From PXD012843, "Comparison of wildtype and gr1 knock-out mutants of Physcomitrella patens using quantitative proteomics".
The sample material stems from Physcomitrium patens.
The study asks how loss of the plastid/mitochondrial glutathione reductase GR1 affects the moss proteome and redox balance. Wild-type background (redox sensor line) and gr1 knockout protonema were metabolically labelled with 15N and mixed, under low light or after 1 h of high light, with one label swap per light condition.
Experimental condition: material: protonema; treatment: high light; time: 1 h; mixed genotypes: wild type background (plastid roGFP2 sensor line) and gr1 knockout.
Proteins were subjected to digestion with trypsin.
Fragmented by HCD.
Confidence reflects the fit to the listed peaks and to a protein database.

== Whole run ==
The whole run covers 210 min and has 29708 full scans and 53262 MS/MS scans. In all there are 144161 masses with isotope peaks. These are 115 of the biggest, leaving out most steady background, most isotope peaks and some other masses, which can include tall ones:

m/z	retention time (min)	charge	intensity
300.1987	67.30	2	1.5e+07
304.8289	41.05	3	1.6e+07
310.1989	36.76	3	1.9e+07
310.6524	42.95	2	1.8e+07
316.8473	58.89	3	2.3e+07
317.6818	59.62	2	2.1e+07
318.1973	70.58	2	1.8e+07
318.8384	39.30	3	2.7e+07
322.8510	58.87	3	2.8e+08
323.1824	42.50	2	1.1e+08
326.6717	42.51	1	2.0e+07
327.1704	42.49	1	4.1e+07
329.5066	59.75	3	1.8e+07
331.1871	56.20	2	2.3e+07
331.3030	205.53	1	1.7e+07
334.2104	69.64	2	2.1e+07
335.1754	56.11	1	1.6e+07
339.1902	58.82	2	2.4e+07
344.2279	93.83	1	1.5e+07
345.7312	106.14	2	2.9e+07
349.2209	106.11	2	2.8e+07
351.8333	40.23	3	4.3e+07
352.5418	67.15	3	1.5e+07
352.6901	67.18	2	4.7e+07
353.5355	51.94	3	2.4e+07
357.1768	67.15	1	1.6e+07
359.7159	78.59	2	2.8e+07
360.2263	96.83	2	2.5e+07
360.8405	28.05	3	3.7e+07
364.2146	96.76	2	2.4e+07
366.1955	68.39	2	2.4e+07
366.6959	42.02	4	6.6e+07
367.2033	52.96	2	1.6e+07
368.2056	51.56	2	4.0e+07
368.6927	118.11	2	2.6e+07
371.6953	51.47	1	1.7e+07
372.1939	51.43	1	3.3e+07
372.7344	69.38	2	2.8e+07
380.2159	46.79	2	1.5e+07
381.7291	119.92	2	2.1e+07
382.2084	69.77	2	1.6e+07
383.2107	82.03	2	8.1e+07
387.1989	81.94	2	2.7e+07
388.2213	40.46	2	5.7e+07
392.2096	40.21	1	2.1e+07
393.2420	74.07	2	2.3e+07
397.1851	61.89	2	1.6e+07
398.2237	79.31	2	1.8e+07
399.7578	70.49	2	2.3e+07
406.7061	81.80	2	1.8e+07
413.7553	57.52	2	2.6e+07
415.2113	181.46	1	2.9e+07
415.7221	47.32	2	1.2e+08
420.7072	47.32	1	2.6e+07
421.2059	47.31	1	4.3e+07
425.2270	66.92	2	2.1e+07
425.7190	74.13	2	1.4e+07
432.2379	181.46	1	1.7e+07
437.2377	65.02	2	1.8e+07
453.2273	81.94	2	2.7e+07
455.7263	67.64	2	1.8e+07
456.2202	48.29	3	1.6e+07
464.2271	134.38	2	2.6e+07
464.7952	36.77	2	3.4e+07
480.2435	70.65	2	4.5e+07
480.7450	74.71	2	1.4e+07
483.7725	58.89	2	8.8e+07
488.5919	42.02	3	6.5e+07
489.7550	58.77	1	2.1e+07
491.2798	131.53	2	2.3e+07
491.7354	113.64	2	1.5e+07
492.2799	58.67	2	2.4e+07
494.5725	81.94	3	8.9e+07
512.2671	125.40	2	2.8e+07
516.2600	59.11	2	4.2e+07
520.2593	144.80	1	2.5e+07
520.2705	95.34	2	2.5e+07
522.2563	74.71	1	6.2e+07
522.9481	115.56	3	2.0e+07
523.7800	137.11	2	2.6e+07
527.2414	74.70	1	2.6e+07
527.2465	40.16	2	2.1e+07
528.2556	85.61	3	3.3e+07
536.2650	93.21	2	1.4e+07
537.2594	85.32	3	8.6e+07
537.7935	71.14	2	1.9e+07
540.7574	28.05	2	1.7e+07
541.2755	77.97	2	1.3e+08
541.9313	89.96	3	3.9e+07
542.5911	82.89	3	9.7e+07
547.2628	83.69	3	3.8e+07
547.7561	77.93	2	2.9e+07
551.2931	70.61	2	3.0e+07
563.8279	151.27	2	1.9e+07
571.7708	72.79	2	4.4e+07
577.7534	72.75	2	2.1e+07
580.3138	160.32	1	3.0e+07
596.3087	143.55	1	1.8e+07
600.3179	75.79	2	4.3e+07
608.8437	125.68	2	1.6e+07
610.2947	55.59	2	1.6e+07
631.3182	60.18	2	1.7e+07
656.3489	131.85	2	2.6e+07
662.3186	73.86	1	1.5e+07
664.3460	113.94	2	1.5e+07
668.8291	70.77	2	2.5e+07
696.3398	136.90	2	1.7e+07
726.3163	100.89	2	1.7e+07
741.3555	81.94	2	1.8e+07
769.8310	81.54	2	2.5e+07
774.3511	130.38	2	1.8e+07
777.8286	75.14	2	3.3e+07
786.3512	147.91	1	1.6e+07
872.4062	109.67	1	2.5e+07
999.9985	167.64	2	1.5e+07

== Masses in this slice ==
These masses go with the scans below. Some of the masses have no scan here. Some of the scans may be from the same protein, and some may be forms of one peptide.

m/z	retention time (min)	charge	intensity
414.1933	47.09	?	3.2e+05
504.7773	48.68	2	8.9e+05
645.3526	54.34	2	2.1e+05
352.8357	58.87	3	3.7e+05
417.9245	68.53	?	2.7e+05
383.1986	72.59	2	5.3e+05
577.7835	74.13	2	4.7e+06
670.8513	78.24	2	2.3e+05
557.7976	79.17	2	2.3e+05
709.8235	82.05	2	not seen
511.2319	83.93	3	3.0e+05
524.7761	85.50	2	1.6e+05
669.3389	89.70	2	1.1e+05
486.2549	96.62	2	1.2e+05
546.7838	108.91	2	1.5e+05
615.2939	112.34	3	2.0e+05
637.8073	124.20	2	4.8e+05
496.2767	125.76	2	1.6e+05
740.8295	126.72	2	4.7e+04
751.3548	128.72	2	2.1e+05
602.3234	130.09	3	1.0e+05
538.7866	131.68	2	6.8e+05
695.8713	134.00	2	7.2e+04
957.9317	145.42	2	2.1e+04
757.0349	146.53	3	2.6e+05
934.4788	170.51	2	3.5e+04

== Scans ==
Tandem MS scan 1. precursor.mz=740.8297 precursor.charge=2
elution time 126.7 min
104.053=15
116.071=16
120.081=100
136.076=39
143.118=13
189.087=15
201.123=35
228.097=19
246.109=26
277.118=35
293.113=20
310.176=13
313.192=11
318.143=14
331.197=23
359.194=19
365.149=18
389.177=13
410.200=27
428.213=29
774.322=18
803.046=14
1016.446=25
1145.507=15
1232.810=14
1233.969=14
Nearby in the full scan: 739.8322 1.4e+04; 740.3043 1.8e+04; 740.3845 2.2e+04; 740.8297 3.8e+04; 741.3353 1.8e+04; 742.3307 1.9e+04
Rank 1: STFELEYGDEYK
Estimated confidence: high, 90%
Protein: monogalactosyldiacylglycerol synthase (LOC112295608, A9RX21)
Fragment matches: imm F = 120.08, imm Y = 136.08, y8 = 1016.45, y6 = 774.32, y9 = 1145.51, b2 = 189.09, b3-H2O = 318.14, y2 = 310.18

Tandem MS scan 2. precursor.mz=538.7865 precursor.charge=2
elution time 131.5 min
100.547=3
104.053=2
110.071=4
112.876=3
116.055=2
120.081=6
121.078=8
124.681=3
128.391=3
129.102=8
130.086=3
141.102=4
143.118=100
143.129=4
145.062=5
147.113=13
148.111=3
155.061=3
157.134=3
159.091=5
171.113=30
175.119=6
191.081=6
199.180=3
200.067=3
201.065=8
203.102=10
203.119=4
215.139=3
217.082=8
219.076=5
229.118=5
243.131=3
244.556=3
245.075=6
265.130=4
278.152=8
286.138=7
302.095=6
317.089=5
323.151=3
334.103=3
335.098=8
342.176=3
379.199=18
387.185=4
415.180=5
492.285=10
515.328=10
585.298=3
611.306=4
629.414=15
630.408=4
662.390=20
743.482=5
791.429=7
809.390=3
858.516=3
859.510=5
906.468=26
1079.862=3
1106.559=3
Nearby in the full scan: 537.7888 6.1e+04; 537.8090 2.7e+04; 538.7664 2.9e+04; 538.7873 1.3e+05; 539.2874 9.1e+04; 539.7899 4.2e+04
Rank 1: GLDEGILTMK
Estimated confidence: very high, 99%
Protein: peptidylprolyl isomerase (LOC112280945, A0A7I4FPX0)
Fragment matches: a2 = 143.12, b2 = 171.11, y8 = 906.47, y6 = 662.39, y3 = 379.20, y1 = 147.11, y4 = 492.29, y2 = 278.15, DE-CO internal = 217.08, y1-H2O = 129.10, b3 = 286.14, y7 = 791.43, DE internal = 245.08, LD internal = 229.12, b4 = 415.18, a4 = 387.19, LT internal = 215.14, b6 = 585.30, y1-NH3 = 130.09, imm M = 104.05

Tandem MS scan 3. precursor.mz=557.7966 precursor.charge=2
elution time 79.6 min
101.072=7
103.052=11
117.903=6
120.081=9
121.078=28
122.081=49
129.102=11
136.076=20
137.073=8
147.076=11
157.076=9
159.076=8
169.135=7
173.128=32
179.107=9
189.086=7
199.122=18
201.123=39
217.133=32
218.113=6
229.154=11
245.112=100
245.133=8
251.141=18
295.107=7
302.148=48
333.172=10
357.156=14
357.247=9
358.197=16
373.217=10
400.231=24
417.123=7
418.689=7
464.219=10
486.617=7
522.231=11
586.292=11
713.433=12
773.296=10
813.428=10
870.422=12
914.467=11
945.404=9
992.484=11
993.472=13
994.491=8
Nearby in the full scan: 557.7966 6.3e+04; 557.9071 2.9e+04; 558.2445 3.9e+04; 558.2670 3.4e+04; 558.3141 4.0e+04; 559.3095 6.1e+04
Rank 1: SLTGGLADPQR
Estimated confidence: moderate, 65%
Alternative assignments: anything else (very low, 35%)
Protein: Uncharacterized protein (LOC112287866, A9TQZ0), if the peptide is right
Fragment matches: b2 = 201.12, a2 = 173.13, y3 = 400.23, y9 = 914.47, y5 = 586.29, y8 = 813.43, imm Q = 101.07

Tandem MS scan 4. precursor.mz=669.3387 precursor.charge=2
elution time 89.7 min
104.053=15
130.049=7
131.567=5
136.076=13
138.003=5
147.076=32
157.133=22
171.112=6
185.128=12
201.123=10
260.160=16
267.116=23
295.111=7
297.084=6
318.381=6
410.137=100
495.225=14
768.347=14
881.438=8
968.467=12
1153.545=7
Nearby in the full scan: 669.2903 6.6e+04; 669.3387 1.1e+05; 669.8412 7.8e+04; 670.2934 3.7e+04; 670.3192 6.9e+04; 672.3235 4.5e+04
Rank 1: ALGQSLYDANTGK
Estimated confidence: high, 90%
Protein: monogalactosyldiacylglycerol synthase (LOC112295608, A9RX21)
Fragment matches: a2 = 157.13, y7 = 768.35, imm Y = 136.08, b2 = 185.13, y9 = 968.47, y8 = 881.44, y11 = 1153.55

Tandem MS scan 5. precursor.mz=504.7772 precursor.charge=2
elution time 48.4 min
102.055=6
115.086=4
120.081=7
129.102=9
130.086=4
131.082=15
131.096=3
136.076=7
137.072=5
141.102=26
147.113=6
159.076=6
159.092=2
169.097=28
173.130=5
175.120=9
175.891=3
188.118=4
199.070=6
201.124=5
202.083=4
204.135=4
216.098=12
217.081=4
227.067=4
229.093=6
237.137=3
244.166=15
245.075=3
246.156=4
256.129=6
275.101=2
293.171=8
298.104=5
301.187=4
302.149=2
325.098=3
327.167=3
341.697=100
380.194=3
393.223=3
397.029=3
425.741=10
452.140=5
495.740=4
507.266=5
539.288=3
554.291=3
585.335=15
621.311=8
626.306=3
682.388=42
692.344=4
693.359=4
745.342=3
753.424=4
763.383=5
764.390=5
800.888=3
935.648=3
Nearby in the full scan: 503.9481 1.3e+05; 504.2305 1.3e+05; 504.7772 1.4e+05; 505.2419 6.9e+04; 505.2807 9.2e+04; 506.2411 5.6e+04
Rank 1: SAPAPPGGAVGK
Estimated confidence: very high, 99%
Protein: Pectinesterase (pme1, A9TIA5)
Fragment matches: y8(2+) = 341.70, y8 = 682.39, AP internal = 169.10, AP-CO internal = 141.10, a2 = 131.08, y7 = 585.34, y10(2+) = 425.74, y1-H2O = 129.10, y7(2+) = 293.17, y1 = 147.11, b3 = 256.13, b2 = 159.08, y9 = 753.42, y2 = 204.14, y1-NH3 = 130.09, b4 = 327.17, PPGGA internal = 380.19

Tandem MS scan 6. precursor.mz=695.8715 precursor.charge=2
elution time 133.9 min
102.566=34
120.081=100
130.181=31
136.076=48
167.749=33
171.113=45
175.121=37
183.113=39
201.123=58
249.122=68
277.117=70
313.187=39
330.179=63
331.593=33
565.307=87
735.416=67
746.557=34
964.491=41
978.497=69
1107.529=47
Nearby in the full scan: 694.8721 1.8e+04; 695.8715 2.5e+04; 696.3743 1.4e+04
Rank 1: GIIENEGIGGLYR
Estimated confidence: very high, 99%
Protein: Uncharacterized protein (LOC112287866, A9TQZ0)
Fragment matches: y5 = 565.31, y9 = 978.50, y7 = 735.42, imm Y = 136.08, y10 = 1107.53, b2 = 171.11, y1 = 175.12

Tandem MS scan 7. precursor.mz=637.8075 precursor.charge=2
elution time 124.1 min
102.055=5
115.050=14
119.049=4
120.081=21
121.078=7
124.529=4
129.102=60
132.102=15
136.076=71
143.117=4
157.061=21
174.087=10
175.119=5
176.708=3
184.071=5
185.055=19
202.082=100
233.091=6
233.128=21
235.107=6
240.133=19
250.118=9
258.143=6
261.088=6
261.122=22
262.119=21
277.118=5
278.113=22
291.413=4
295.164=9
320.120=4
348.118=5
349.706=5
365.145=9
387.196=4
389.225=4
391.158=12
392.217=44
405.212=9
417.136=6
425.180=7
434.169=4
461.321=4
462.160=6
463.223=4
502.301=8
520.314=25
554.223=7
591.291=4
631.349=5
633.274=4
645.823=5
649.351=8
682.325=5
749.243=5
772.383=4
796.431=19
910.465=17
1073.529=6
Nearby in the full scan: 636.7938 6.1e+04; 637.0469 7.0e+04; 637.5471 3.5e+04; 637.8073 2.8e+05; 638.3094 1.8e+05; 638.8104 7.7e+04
Rank 1: SNYNFEKPYL
Estimated confidence: very high, 99%
Protein: GTP-binding nuclear protein (LOC112286279, A9RUE9)
Fragment matches: b2 = 202.08, imm Y = 136.08, y3 = 392.22, y4 = 520.31, NY internal = 278.11, PY internal = 261.12, NF internal = 262.12, PY-CO internal = 233.13, imm F = 120.08, b2-NH3 = 185.06, EK-H2O internal = 240.13, y7 = 910.47, y1 = 132.10, NFE internal = 391.16, a2 = 174.09, FEK internal = 405.21, b3 = 365.15, y2 = 295.16, NY-CO internal = 250.12, y5 = 649.35, y4-H2O = 502.30, YNF internal = 425.18, YNFE internal = 554.22, EK internal = 258.14, y8 = 1073.53, b4-NH3 = 462.16, FE internal = 277.12, b2-H2O = 184.07, imm E = 102.06, y5-H2O = 631.35, b3-NH3 = 348.12

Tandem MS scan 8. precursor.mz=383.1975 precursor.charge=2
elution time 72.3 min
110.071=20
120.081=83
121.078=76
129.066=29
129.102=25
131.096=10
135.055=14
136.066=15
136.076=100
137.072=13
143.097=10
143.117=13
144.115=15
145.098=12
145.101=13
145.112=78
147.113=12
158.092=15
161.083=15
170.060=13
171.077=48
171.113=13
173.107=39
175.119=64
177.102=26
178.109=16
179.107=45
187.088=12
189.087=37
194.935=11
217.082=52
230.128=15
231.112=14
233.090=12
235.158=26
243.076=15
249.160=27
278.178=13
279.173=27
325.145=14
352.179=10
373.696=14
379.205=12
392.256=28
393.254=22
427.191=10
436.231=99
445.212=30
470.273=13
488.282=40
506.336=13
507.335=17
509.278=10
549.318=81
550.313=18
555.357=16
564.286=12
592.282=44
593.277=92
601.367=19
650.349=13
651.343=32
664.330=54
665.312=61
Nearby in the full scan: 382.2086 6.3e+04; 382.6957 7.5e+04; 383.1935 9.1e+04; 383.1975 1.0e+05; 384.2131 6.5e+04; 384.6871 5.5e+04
Rank 1: TDLGGFR
Estimated confidence: very high, 98%
Protein: Bifunctional inhibitor/plant lipid transfer protein/seed storage helical domain-containing protein (PHYPA_014953, A0A2K1JUH4)
Fragment matches: y4 = 436.23, imm F = 120.08, y5 = 549.32, y1 = 175.12, y6 = 664.33, b2 = 217.08, a2 = 189.09, y1-NH3 = 158.09, y3 = 379.21

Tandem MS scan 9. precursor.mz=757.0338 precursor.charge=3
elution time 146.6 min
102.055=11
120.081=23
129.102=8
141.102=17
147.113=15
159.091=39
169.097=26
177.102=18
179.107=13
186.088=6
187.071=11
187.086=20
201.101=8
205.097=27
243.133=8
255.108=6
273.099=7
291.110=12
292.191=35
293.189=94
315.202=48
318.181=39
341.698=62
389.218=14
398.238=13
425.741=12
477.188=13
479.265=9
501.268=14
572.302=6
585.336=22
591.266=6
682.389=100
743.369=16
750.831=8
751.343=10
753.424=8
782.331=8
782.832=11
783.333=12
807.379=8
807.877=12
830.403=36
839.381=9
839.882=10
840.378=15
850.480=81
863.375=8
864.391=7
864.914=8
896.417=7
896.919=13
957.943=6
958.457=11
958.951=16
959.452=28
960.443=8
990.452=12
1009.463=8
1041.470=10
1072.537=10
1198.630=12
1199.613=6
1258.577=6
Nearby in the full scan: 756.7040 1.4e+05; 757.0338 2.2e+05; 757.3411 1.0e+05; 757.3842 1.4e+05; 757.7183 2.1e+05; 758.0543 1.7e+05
Rank 1: GFIAYDC[Carbamidomethyl]TFANSAPAPPGGAVGK picked at isotope +1
Estimated confidence: high, 90%
Protein: Pectinesterase (pme1, A9TIA5)
Fragment matches: y8 = 682.39, y10 = 850.48, y8(2+) = 341.70, b3 = 318.18, b2 = 205.10, imm F = 120.08, y7 = 585.34, b2-H2O = 187.09, a2 = 177.10, y1 = 147.11, b4 = 389.22, y10(2+) = 425.74, y9 = 753.42, y1-H2O = 129.10, GGA internal = 186.09

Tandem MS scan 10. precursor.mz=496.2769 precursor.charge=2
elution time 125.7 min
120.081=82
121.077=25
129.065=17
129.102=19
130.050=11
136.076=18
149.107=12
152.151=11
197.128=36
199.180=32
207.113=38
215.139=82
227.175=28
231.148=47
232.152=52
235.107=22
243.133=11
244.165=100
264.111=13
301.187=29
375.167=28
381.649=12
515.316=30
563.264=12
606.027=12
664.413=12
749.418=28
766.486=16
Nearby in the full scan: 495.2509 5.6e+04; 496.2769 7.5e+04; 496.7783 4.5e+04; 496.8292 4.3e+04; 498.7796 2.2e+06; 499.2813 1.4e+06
Rank 1: EISFSALPK
Estimated confidence: high, 90%
Protein: Uncharacterized protein (LOC112287866, A9TQZ0)
Fragment matches: y2 = 244.17, a2 = 215.14, imm F = 120.08, y5 = 515.32, y7 = 749.42, y1-H2O = 129.10, b2 = 243.13

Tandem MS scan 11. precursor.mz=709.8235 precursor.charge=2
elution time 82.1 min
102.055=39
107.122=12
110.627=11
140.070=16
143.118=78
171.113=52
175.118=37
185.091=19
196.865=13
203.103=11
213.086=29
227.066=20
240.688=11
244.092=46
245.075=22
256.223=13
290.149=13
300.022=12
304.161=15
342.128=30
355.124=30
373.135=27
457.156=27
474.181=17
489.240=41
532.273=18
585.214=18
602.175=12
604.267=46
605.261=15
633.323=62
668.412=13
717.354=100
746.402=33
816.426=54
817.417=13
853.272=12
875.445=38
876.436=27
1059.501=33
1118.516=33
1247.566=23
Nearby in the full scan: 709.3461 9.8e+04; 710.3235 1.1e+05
Rank 1: ETEDQVLDQADR
Estimated confidence: very high, 99%
Protein: Uncharacterized protein (LOC112287866, A9TQZ0)
Fragment matches: y6 = 717.35, y7 = 816.43, y5 = 604.27, DQ internal = 244.09, y4 = 489.24, a1 = 102.06, y1 = 175.12, y9 = 1059.50, b3-H2O = 342.13, EDQ-H2O internal = 355.12, b2-H2O = 213.09, b4-H2O = 457.16, EDQ internal = 373.14, ED internal = 245.08, ED-H2O internal = 227.07, b5-H2O = 585.21, TEDQ internal = 474.18, y2 = 290.15, a2 = 203.10

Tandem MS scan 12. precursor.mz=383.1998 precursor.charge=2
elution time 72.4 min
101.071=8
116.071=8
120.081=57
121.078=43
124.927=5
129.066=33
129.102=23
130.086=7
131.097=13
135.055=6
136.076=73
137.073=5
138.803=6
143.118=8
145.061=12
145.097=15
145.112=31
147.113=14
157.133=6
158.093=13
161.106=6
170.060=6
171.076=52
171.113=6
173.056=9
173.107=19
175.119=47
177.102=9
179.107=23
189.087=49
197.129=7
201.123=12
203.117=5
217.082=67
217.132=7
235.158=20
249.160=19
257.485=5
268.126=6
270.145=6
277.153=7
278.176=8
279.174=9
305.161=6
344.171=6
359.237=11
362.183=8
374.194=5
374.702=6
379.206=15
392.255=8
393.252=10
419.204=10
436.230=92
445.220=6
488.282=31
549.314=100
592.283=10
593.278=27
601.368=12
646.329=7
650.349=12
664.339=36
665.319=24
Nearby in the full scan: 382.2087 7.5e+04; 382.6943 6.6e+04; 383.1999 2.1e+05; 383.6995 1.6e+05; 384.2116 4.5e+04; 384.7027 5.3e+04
Same precursor as scan 8 and at about the same time. Shared peaks include scan 8's b2, y1, y3, y4, y5 and y6.
Rank 1: TDLGGFR
Estimated confidence: very high, 99%
Protein: Bifunctional inhibitor/plant lipid transfer protein/seed storage helical domain-containing protein (PHYPA_014953, A0A2K1JUH4)
Fragment matches: y5 = 549.31, y4 = 436.23, b2 = 217.08, imm F = 120.08, a2 = 189.09, y1 = 175.12, y6 = 664.34, y3 = 379.21, y1-NH3 = 158.09, y4-NH3 = 419.20, y3-NH3 = 362.18, LG-CO internal = 143.12, y6-H2O = 646.33, y2-NH3 = 305.16, LG internal = 171.11, precursor-H2O(2+) = 374.19

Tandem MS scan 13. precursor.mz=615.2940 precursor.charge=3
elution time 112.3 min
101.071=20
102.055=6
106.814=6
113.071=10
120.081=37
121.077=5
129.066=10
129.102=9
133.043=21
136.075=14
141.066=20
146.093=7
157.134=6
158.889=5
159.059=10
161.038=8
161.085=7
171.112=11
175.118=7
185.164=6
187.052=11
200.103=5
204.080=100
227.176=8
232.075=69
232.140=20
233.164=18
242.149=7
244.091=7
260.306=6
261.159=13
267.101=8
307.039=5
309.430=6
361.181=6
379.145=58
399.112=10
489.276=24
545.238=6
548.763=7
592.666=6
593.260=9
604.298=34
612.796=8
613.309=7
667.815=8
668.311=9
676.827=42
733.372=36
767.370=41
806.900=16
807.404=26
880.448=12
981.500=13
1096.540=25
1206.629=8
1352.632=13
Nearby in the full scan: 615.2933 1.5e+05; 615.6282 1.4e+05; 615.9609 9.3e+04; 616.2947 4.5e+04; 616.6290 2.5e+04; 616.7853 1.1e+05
Rank 1: C[Carbamidomethyl]AFLGAQDTLYDKEGR
Estimated confidence: very high, 99%
Protein: Pectinesterase (pme1, A9TIA5)
Fragment matches: a2 = 204.08, b2 = 232.08, b3 = 379.15, y12(2+) = 676.83, y6 = 767.37, imm F = 120.08, y13(2+) = 733.37, y5 = 604.30, y14(2+) M+1 = 807.40, y9 = 1096.54, y4 = 489.28, a1 = 133.04, y2 = 232.14, imm Q = 101.07, FL-CO internal = 233.16, y14(2+) = 806.90, imm Y = 136.08, y12 = 1352.63, FL internal = 261.16, y8 = 981.50, y7 = 880.45, LG internal = 171.11, GA internal = 129.07, y12-NH3(2+) = 668.31, y10(2+) = 612.80, y12-H2O(2+) = 667.82, LGA internal = 242.15, y9(2+) = 548.76, QD internal = 244.09, y1 = 175.12, y3 = 361.18, imm E = 102.06, AQ internal = 200.10

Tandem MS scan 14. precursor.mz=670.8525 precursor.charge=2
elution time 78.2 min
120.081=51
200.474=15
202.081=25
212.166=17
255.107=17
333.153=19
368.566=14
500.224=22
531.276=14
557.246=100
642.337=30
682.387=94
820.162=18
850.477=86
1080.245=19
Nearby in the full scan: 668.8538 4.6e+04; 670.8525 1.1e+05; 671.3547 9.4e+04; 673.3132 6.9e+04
Rank 1: FANSAPAPPGGAVGK
Estimated confidence: low, 60%
Alternative assignments: anything else (low, 40%)
Protein: Pectinesterase (pme1, A9TIA5), if the peptide is right
Fragment matches: y8 = 682.39, y10 = 850.48, imm F = 120.08, NS internal = 202.08, b3 = 333.15

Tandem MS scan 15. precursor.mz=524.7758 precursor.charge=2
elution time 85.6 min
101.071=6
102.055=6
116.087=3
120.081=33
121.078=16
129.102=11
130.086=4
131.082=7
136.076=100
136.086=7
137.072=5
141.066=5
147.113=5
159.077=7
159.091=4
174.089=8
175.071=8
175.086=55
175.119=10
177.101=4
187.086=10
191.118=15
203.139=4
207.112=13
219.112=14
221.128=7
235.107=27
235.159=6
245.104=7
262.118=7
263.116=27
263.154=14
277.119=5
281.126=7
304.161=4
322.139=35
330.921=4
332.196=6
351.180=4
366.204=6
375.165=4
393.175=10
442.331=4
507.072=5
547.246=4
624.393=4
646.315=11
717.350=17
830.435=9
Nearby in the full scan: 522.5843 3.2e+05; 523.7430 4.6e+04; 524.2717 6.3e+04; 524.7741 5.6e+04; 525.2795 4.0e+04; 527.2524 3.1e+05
Rank 1: AFIAVNEER
Estimated confidence: very high, 99%
Protein: Uncharacterized protein (LOC112287866, A9TQZ0)
Fragment matches: imm F = 120.08, y6 = 717.35, a2 = 191.12, b2 = 219.11, y5 = 646.32, y1 = 175.12, y7 = 830.44, imm E = 102.06, b3 = 332.20, y4 = 547.25, y2 = 304.16

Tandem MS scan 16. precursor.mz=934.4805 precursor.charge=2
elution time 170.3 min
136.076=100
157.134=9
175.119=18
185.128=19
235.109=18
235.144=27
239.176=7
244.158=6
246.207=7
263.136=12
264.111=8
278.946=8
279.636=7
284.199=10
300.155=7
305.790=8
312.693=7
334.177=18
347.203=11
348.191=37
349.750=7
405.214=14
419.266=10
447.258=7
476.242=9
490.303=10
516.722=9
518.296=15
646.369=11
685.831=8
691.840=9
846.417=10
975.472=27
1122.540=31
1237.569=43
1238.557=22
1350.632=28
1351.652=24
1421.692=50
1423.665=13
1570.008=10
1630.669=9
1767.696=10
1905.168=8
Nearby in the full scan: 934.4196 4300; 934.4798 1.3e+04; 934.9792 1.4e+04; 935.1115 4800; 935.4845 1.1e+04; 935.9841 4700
Rank 1: LAYVALDFEQELETAR
Estimated confidence: very high, 99%
Protein: a variant or close relative of Actin 5 (Act5, A9TZ58)
Fragment matches: imm Y = 136.08, y12 = 1421.69, y10 = 1237.57, b3 = 348.19, y9 = 1122.54, y8 = 975.47, YV-CO internal = 235.14, b2 = 185.13, y1 = 175.12, AYV internal = 334.18, AY internal = 235.11, b5 = 518.30, AYVA internal = 405.21, YV internal = 263.14, y3 = 347.20, a4 = 419.27, VAL internal = 284.20, a5 = 490.30, y4 = 476.24, a2 = 157.13, ALD internal = 300.16, b4 = 447.26

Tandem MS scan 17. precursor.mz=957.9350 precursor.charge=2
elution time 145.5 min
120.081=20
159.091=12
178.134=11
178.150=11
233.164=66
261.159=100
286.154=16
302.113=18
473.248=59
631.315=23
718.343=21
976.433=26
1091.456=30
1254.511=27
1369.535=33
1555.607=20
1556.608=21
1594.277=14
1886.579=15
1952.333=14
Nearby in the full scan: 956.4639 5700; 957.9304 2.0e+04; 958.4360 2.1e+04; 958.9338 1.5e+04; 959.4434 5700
Rank 1: IFVWDYDEESGTPSNR
Estimated confidence: very high, 99%
Protein: Aldonolactonase (ALase2, A9SRU4)
Fragment matches: b2 = 261.16, a2 = 233.16, y4 = 473.25, y12 = 1369.54, y10 = 1091.46, y11 = 1254.51, y9 = 976.43, y6 = 631.32, y13 M+1 = 1556.61, y7 = 718.34, y13 = 1555.61, imm F = 120.08, WD internal = 302.11, VW internal = 286.15, imm W = 159.09

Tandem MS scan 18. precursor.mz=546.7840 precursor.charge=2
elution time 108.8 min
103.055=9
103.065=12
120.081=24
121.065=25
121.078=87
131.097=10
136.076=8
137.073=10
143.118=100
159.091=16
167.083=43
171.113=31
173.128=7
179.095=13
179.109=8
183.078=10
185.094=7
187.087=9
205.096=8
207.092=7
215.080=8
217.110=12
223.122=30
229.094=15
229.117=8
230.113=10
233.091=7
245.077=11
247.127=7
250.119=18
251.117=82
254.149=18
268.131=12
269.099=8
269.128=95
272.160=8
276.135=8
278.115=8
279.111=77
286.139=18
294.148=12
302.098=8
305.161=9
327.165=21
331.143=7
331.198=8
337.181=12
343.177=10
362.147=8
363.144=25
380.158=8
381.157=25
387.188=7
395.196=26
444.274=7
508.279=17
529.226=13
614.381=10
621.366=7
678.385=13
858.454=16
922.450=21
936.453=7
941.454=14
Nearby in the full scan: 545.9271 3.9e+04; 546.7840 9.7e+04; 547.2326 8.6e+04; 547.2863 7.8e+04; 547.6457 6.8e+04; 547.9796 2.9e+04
Compared with scan 2, the neutral mass is about 15.99 Da heavier. The peaks in common include that scan's b2 and b3. Shifted by that mass: that scan's y2 to 294.15, y3 to 395.20, y4 to 508.28, y6 to 678.39, y8 to 922.45.
Rank 1: GLDEGILTM[Oxidation]K
Estimated confidence: very high, 99%
Protein: peptidylprolyl isomerase (LOC112280945, A0A7I4FPX0)
Fragment matches: a2 = 143.12, b2 = 171.11, y3 = 395.20, y8 = 922.45, b3 = 286.14, y4 = 508.28, y8-CH4SO = 858.45, y6 = 678.39, b3-H2O = 268.13, y2 = 294.15, DEG internal = 302.10, y3-CH4SO = 331.20, y2-H2O = 276.14, y5 = 621.37

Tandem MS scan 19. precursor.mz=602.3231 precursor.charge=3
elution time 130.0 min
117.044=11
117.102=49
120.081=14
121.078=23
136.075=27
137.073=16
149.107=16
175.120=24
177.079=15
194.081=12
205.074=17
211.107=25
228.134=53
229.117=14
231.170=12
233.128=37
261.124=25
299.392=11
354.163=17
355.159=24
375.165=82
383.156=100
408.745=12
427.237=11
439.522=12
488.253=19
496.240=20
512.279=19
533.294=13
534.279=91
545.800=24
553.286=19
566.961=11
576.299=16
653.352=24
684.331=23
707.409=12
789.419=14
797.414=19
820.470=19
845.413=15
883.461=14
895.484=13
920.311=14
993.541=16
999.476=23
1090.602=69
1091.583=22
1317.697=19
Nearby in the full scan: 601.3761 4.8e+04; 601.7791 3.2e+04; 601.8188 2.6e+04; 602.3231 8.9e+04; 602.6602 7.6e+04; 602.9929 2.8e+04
Rank 1: VQPYNLPPVLGDHEVK
Estimated confidence: high, 90%
Protein: Enoyl reductase (ER) domain-containing protein (LOC112291657, A9RYI0)
Fragment matches: PYN internal = 375.17, y10 = 1090.60, b2 = 228.13, imm Y = 136.08, b2-NH3 = 211.11, y10(2+) = 545.80, y6 = 684.33, y12 = 1317.70, y7 = 797.41, b4 = 488.25, y4 = 512.28, y9 = 993.54, y14(2+) = 789.42

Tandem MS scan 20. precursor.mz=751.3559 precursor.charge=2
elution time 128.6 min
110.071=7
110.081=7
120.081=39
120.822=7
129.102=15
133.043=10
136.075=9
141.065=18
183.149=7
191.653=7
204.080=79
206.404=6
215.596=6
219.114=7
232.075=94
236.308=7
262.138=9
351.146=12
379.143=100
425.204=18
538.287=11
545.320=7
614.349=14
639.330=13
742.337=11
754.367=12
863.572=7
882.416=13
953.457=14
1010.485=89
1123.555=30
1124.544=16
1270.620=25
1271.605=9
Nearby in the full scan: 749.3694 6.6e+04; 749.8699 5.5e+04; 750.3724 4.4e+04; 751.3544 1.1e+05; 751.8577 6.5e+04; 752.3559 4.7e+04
Against scan 13, the neutral mass is about 342.16 Da lighter. Recurring here: scan 13's b2 and b3. Moved by the same mass: that scan's y5 to 262.14 (y2 here), y6 to 425.20 (y3 here), y7 to 538.29 (y4 here), y8 to 639.33 (y5 here), y9 to 754.37 (y6 here).
Rank 1: C[Carbamidomethyl]AFLGAQDTLYDK
Estimated confidence: very high, 99%
Protein: Pectinesterase (pme1, A9TIA5)
Fragment matches: b3 = 379.14, b2 = 232.08, y9 = 1010.49, a2 = 204.08, imm F = 120.08, y10 = 1123.56, y11 = 1270.62, y3 = 425.20, y1-H2O = 129.10, y8 = 953.46, y5 = 639.33, y7 = 882.42, y6 = 754.37, a3 = 351.15, y4 = 538.29, precursor-H2O(2+) = 742.34, a1 = 133.04, imm Y = 136.08, y2 = 262.14, AF internal = 219.11

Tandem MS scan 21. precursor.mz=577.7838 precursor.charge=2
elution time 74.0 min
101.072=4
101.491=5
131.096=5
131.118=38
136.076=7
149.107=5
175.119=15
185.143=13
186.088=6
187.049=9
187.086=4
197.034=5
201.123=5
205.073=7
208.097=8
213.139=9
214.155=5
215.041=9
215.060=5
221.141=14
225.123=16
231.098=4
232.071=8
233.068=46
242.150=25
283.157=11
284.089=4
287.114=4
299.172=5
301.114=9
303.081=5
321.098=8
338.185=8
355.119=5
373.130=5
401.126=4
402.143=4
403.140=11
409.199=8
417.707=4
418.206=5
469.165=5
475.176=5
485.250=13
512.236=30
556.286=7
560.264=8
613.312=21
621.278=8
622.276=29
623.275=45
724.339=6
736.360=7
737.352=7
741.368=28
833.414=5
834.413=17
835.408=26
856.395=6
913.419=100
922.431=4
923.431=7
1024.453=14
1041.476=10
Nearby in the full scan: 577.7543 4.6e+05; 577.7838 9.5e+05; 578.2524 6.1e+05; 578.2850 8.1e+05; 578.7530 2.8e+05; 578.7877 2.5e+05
Rank 1: IQGDQGAFYR
Estimated confidence: very high, 99%
Protein: Pectinesterase (pme1, A9TIA5)
Fragment matches: y8 = 913.42, y9-H2O(2+) = 512.24, y6 = 741.37, b2 = 242.15, y5 = 613.31, b2-NH3 = 225.12, y1 = 175.12, y9-NH3 = 1024.45, y3 = 485.25, y9 = 1041.48, QGD internal = 301.11, y2 = 338.19, y4 = 556.29, imm Y = 136.08, QG internal = 186.09, y7 = 856.40, y6-NH3 = 724.34, b3 = 299.17, a2 = 214.16, imm Q = 101.07

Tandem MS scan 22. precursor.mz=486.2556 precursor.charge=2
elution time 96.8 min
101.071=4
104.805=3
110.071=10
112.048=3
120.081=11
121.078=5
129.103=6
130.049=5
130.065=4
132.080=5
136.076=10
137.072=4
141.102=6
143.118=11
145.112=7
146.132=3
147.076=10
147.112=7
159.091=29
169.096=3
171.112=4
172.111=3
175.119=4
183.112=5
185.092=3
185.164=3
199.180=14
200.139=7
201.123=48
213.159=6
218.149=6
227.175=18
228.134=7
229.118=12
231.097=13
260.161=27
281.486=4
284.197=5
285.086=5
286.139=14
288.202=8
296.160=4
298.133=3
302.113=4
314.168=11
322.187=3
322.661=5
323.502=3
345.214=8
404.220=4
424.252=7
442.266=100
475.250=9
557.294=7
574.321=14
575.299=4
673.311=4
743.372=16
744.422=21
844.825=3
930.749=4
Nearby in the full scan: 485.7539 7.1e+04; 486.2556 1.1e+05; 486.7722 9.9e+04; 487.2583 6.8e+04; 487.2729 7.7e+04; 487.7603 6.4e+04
Rank 1: GGIWDPPTK picked at isotope +1
Estimated confidence: very high, 99%
Protein: Aldonolactonase (ALase2, A9SRU4)
Fragment matches: y4 = 442.27, imm W = 159.09, y6 = 743.37, y3 = 345.21, y1 = 147.11, b3 = 228.13, y5 = 557.29, y4-H2O = 424.25, a3 = 200.14, y1-H2O = 129.10, PPT internal = 296.16

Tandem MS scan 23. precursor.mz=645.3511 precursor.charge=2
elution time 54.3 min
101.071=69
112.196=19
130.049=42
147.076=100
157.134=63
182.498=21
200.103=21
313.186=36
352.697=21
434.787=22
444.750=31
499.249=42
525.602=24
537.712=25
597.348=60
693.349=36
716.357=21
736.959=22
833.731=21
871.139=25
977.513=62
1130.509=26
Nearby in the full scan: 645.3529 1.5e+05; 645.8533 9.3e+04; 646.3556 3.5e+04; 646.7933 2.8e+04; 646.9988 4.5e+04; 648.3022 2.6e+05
Rank 1: AIQGARPPPPSAQ
Estimated confidence: moderate, 80%
Alternative assignments: anything else (very low, 20%)
Protein: Bifunctional inhibitor/plant lipid transfer protein/seed storage helical domain-containing protein (PHYPA_014953, A0A2K1JUH4), if the peptide is right
Fragment matches: y1 = 147.08, imm Q = 101.07, a2 = 157.13, y10 = 977.51, b6 = 597.35, y1-NH3 = 130.05, y5 = 499.25, y7 = 693.35, b3 = 313.19, b9(2+) = 444.75, y2-H2O = 200.10

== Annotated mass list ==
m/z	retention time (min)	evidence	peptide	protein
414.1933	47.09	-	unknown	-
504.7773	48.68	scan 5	SAPAPPGGAVGK	pme1
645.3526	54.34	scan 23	AIQGARPPPPSAQ (uncertain)	Bifunctional inhibitor/plant lipid transfer protein/seed storage helical domain-containing protein (A0A2K1JUH4), if the peptide is right
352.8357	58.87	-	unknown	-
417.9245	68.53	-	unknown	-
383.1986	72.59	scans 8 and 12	TDLGGFR	Bifunctional inhibitor/plant lipid transfer protein/seed storage helical domain-containing protein (A0A2K1JUH4)
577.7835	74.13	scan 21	IQGDQGAFYR	pme1
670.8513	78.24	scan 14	FANSAPAPPGGAVGK (uncertain)	pme1, if the peptide is right
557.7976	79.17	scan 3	SLTGGLADPQR (uncertain)	Uncharacterized protein (A9TQZ0), if the peptide is right
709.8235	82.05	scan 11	ETEDQVLDQADR	Uncharacterized protein (A9TQZ0)
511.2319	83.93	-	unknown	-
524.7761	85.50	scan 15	AFIAVNEER	Uncharacterized protein (A9TQZ0)
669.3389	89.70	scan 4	ALGQSLYDANTGK	monogalactosyldiacylglycerol synthase (A9RX21)
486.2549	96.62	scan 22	GGIWDPPTK picked at isotope +1	ALase2
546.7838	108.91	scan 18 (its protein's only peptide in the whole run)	GLDEGILTM[Oxidation]K	peptidylprolyl isomerase (A0A7I4FPX0) (rests on one peptide)
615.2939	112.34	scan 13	C[Carbamidomethyl]AFLGAQDTLYDKEGR	pme1
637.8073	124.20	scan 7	SNYNFEKPYL	GTP-binding nuclear protein (A9RUE9)
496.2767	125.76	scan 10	EISFSALPK	Uncharacterized protein (A9TQZ0)
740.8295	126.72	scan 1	STFELEYGDEYK	monogalactosyldiacylglycerol synthase (A9RX21)
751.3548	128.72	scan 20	C[Carbamidomethyl]AFLGAQDTLYDK	pme1
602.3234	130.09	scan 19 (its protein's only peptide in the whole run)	VQPYNLPPVLGDHEVK	Enoyl reductase (ER) domain-containing protein (A9RYI0) (rests on one peptide)
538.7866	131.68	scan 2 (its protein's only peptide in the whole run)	GLDEGILTMK	peptidylprolyl isomerase (A0A7I4FPX0) (rests on one peptide)
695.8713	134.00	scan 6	GIIENEGIGGLYR	Uncharacterized protein (A9TQZ0)
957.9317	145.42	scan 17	IFVWDYDEESGTPSNR	ALase2
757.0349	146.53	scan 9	GFIAYDC[Carbamidomethyl]TFANSAPAPPGGAVGK picked at isotope +1	pme1
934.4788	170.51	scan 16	LAYVALDFEQELETAR	a variant or close relative of Act5

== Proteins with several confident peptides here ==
- Scans 1 and 4: 2 peptides of monogalactosyldiacylglycerol synthase (LOC112295608, A9RX21). These scans cover residues 180-191 and 384-396 of its 554 residues.
- Scans 5, 9, 13, 20 and 21: 5 peptides of Pectinesterase (pme1, A9TIA5). These scans cover residues 165-187 and 194-219 of its 371 residues. Scan 14 may belong here too.
- Scans 6, 10, 11 and 15: 4 peptides of Uncharacterized protein (LOC112287866, A9TQZ0). These scans cover residues 97-108, 367-375, 395-407 and 433-441 of its 451 residues. Scan 3 may belong here too.
- Scans 17 and 22: 2 peptides of Aldonolactonase (ALase2, A9SRU4). These scans cover residues 36-44 and 189-204 of its 313 residues.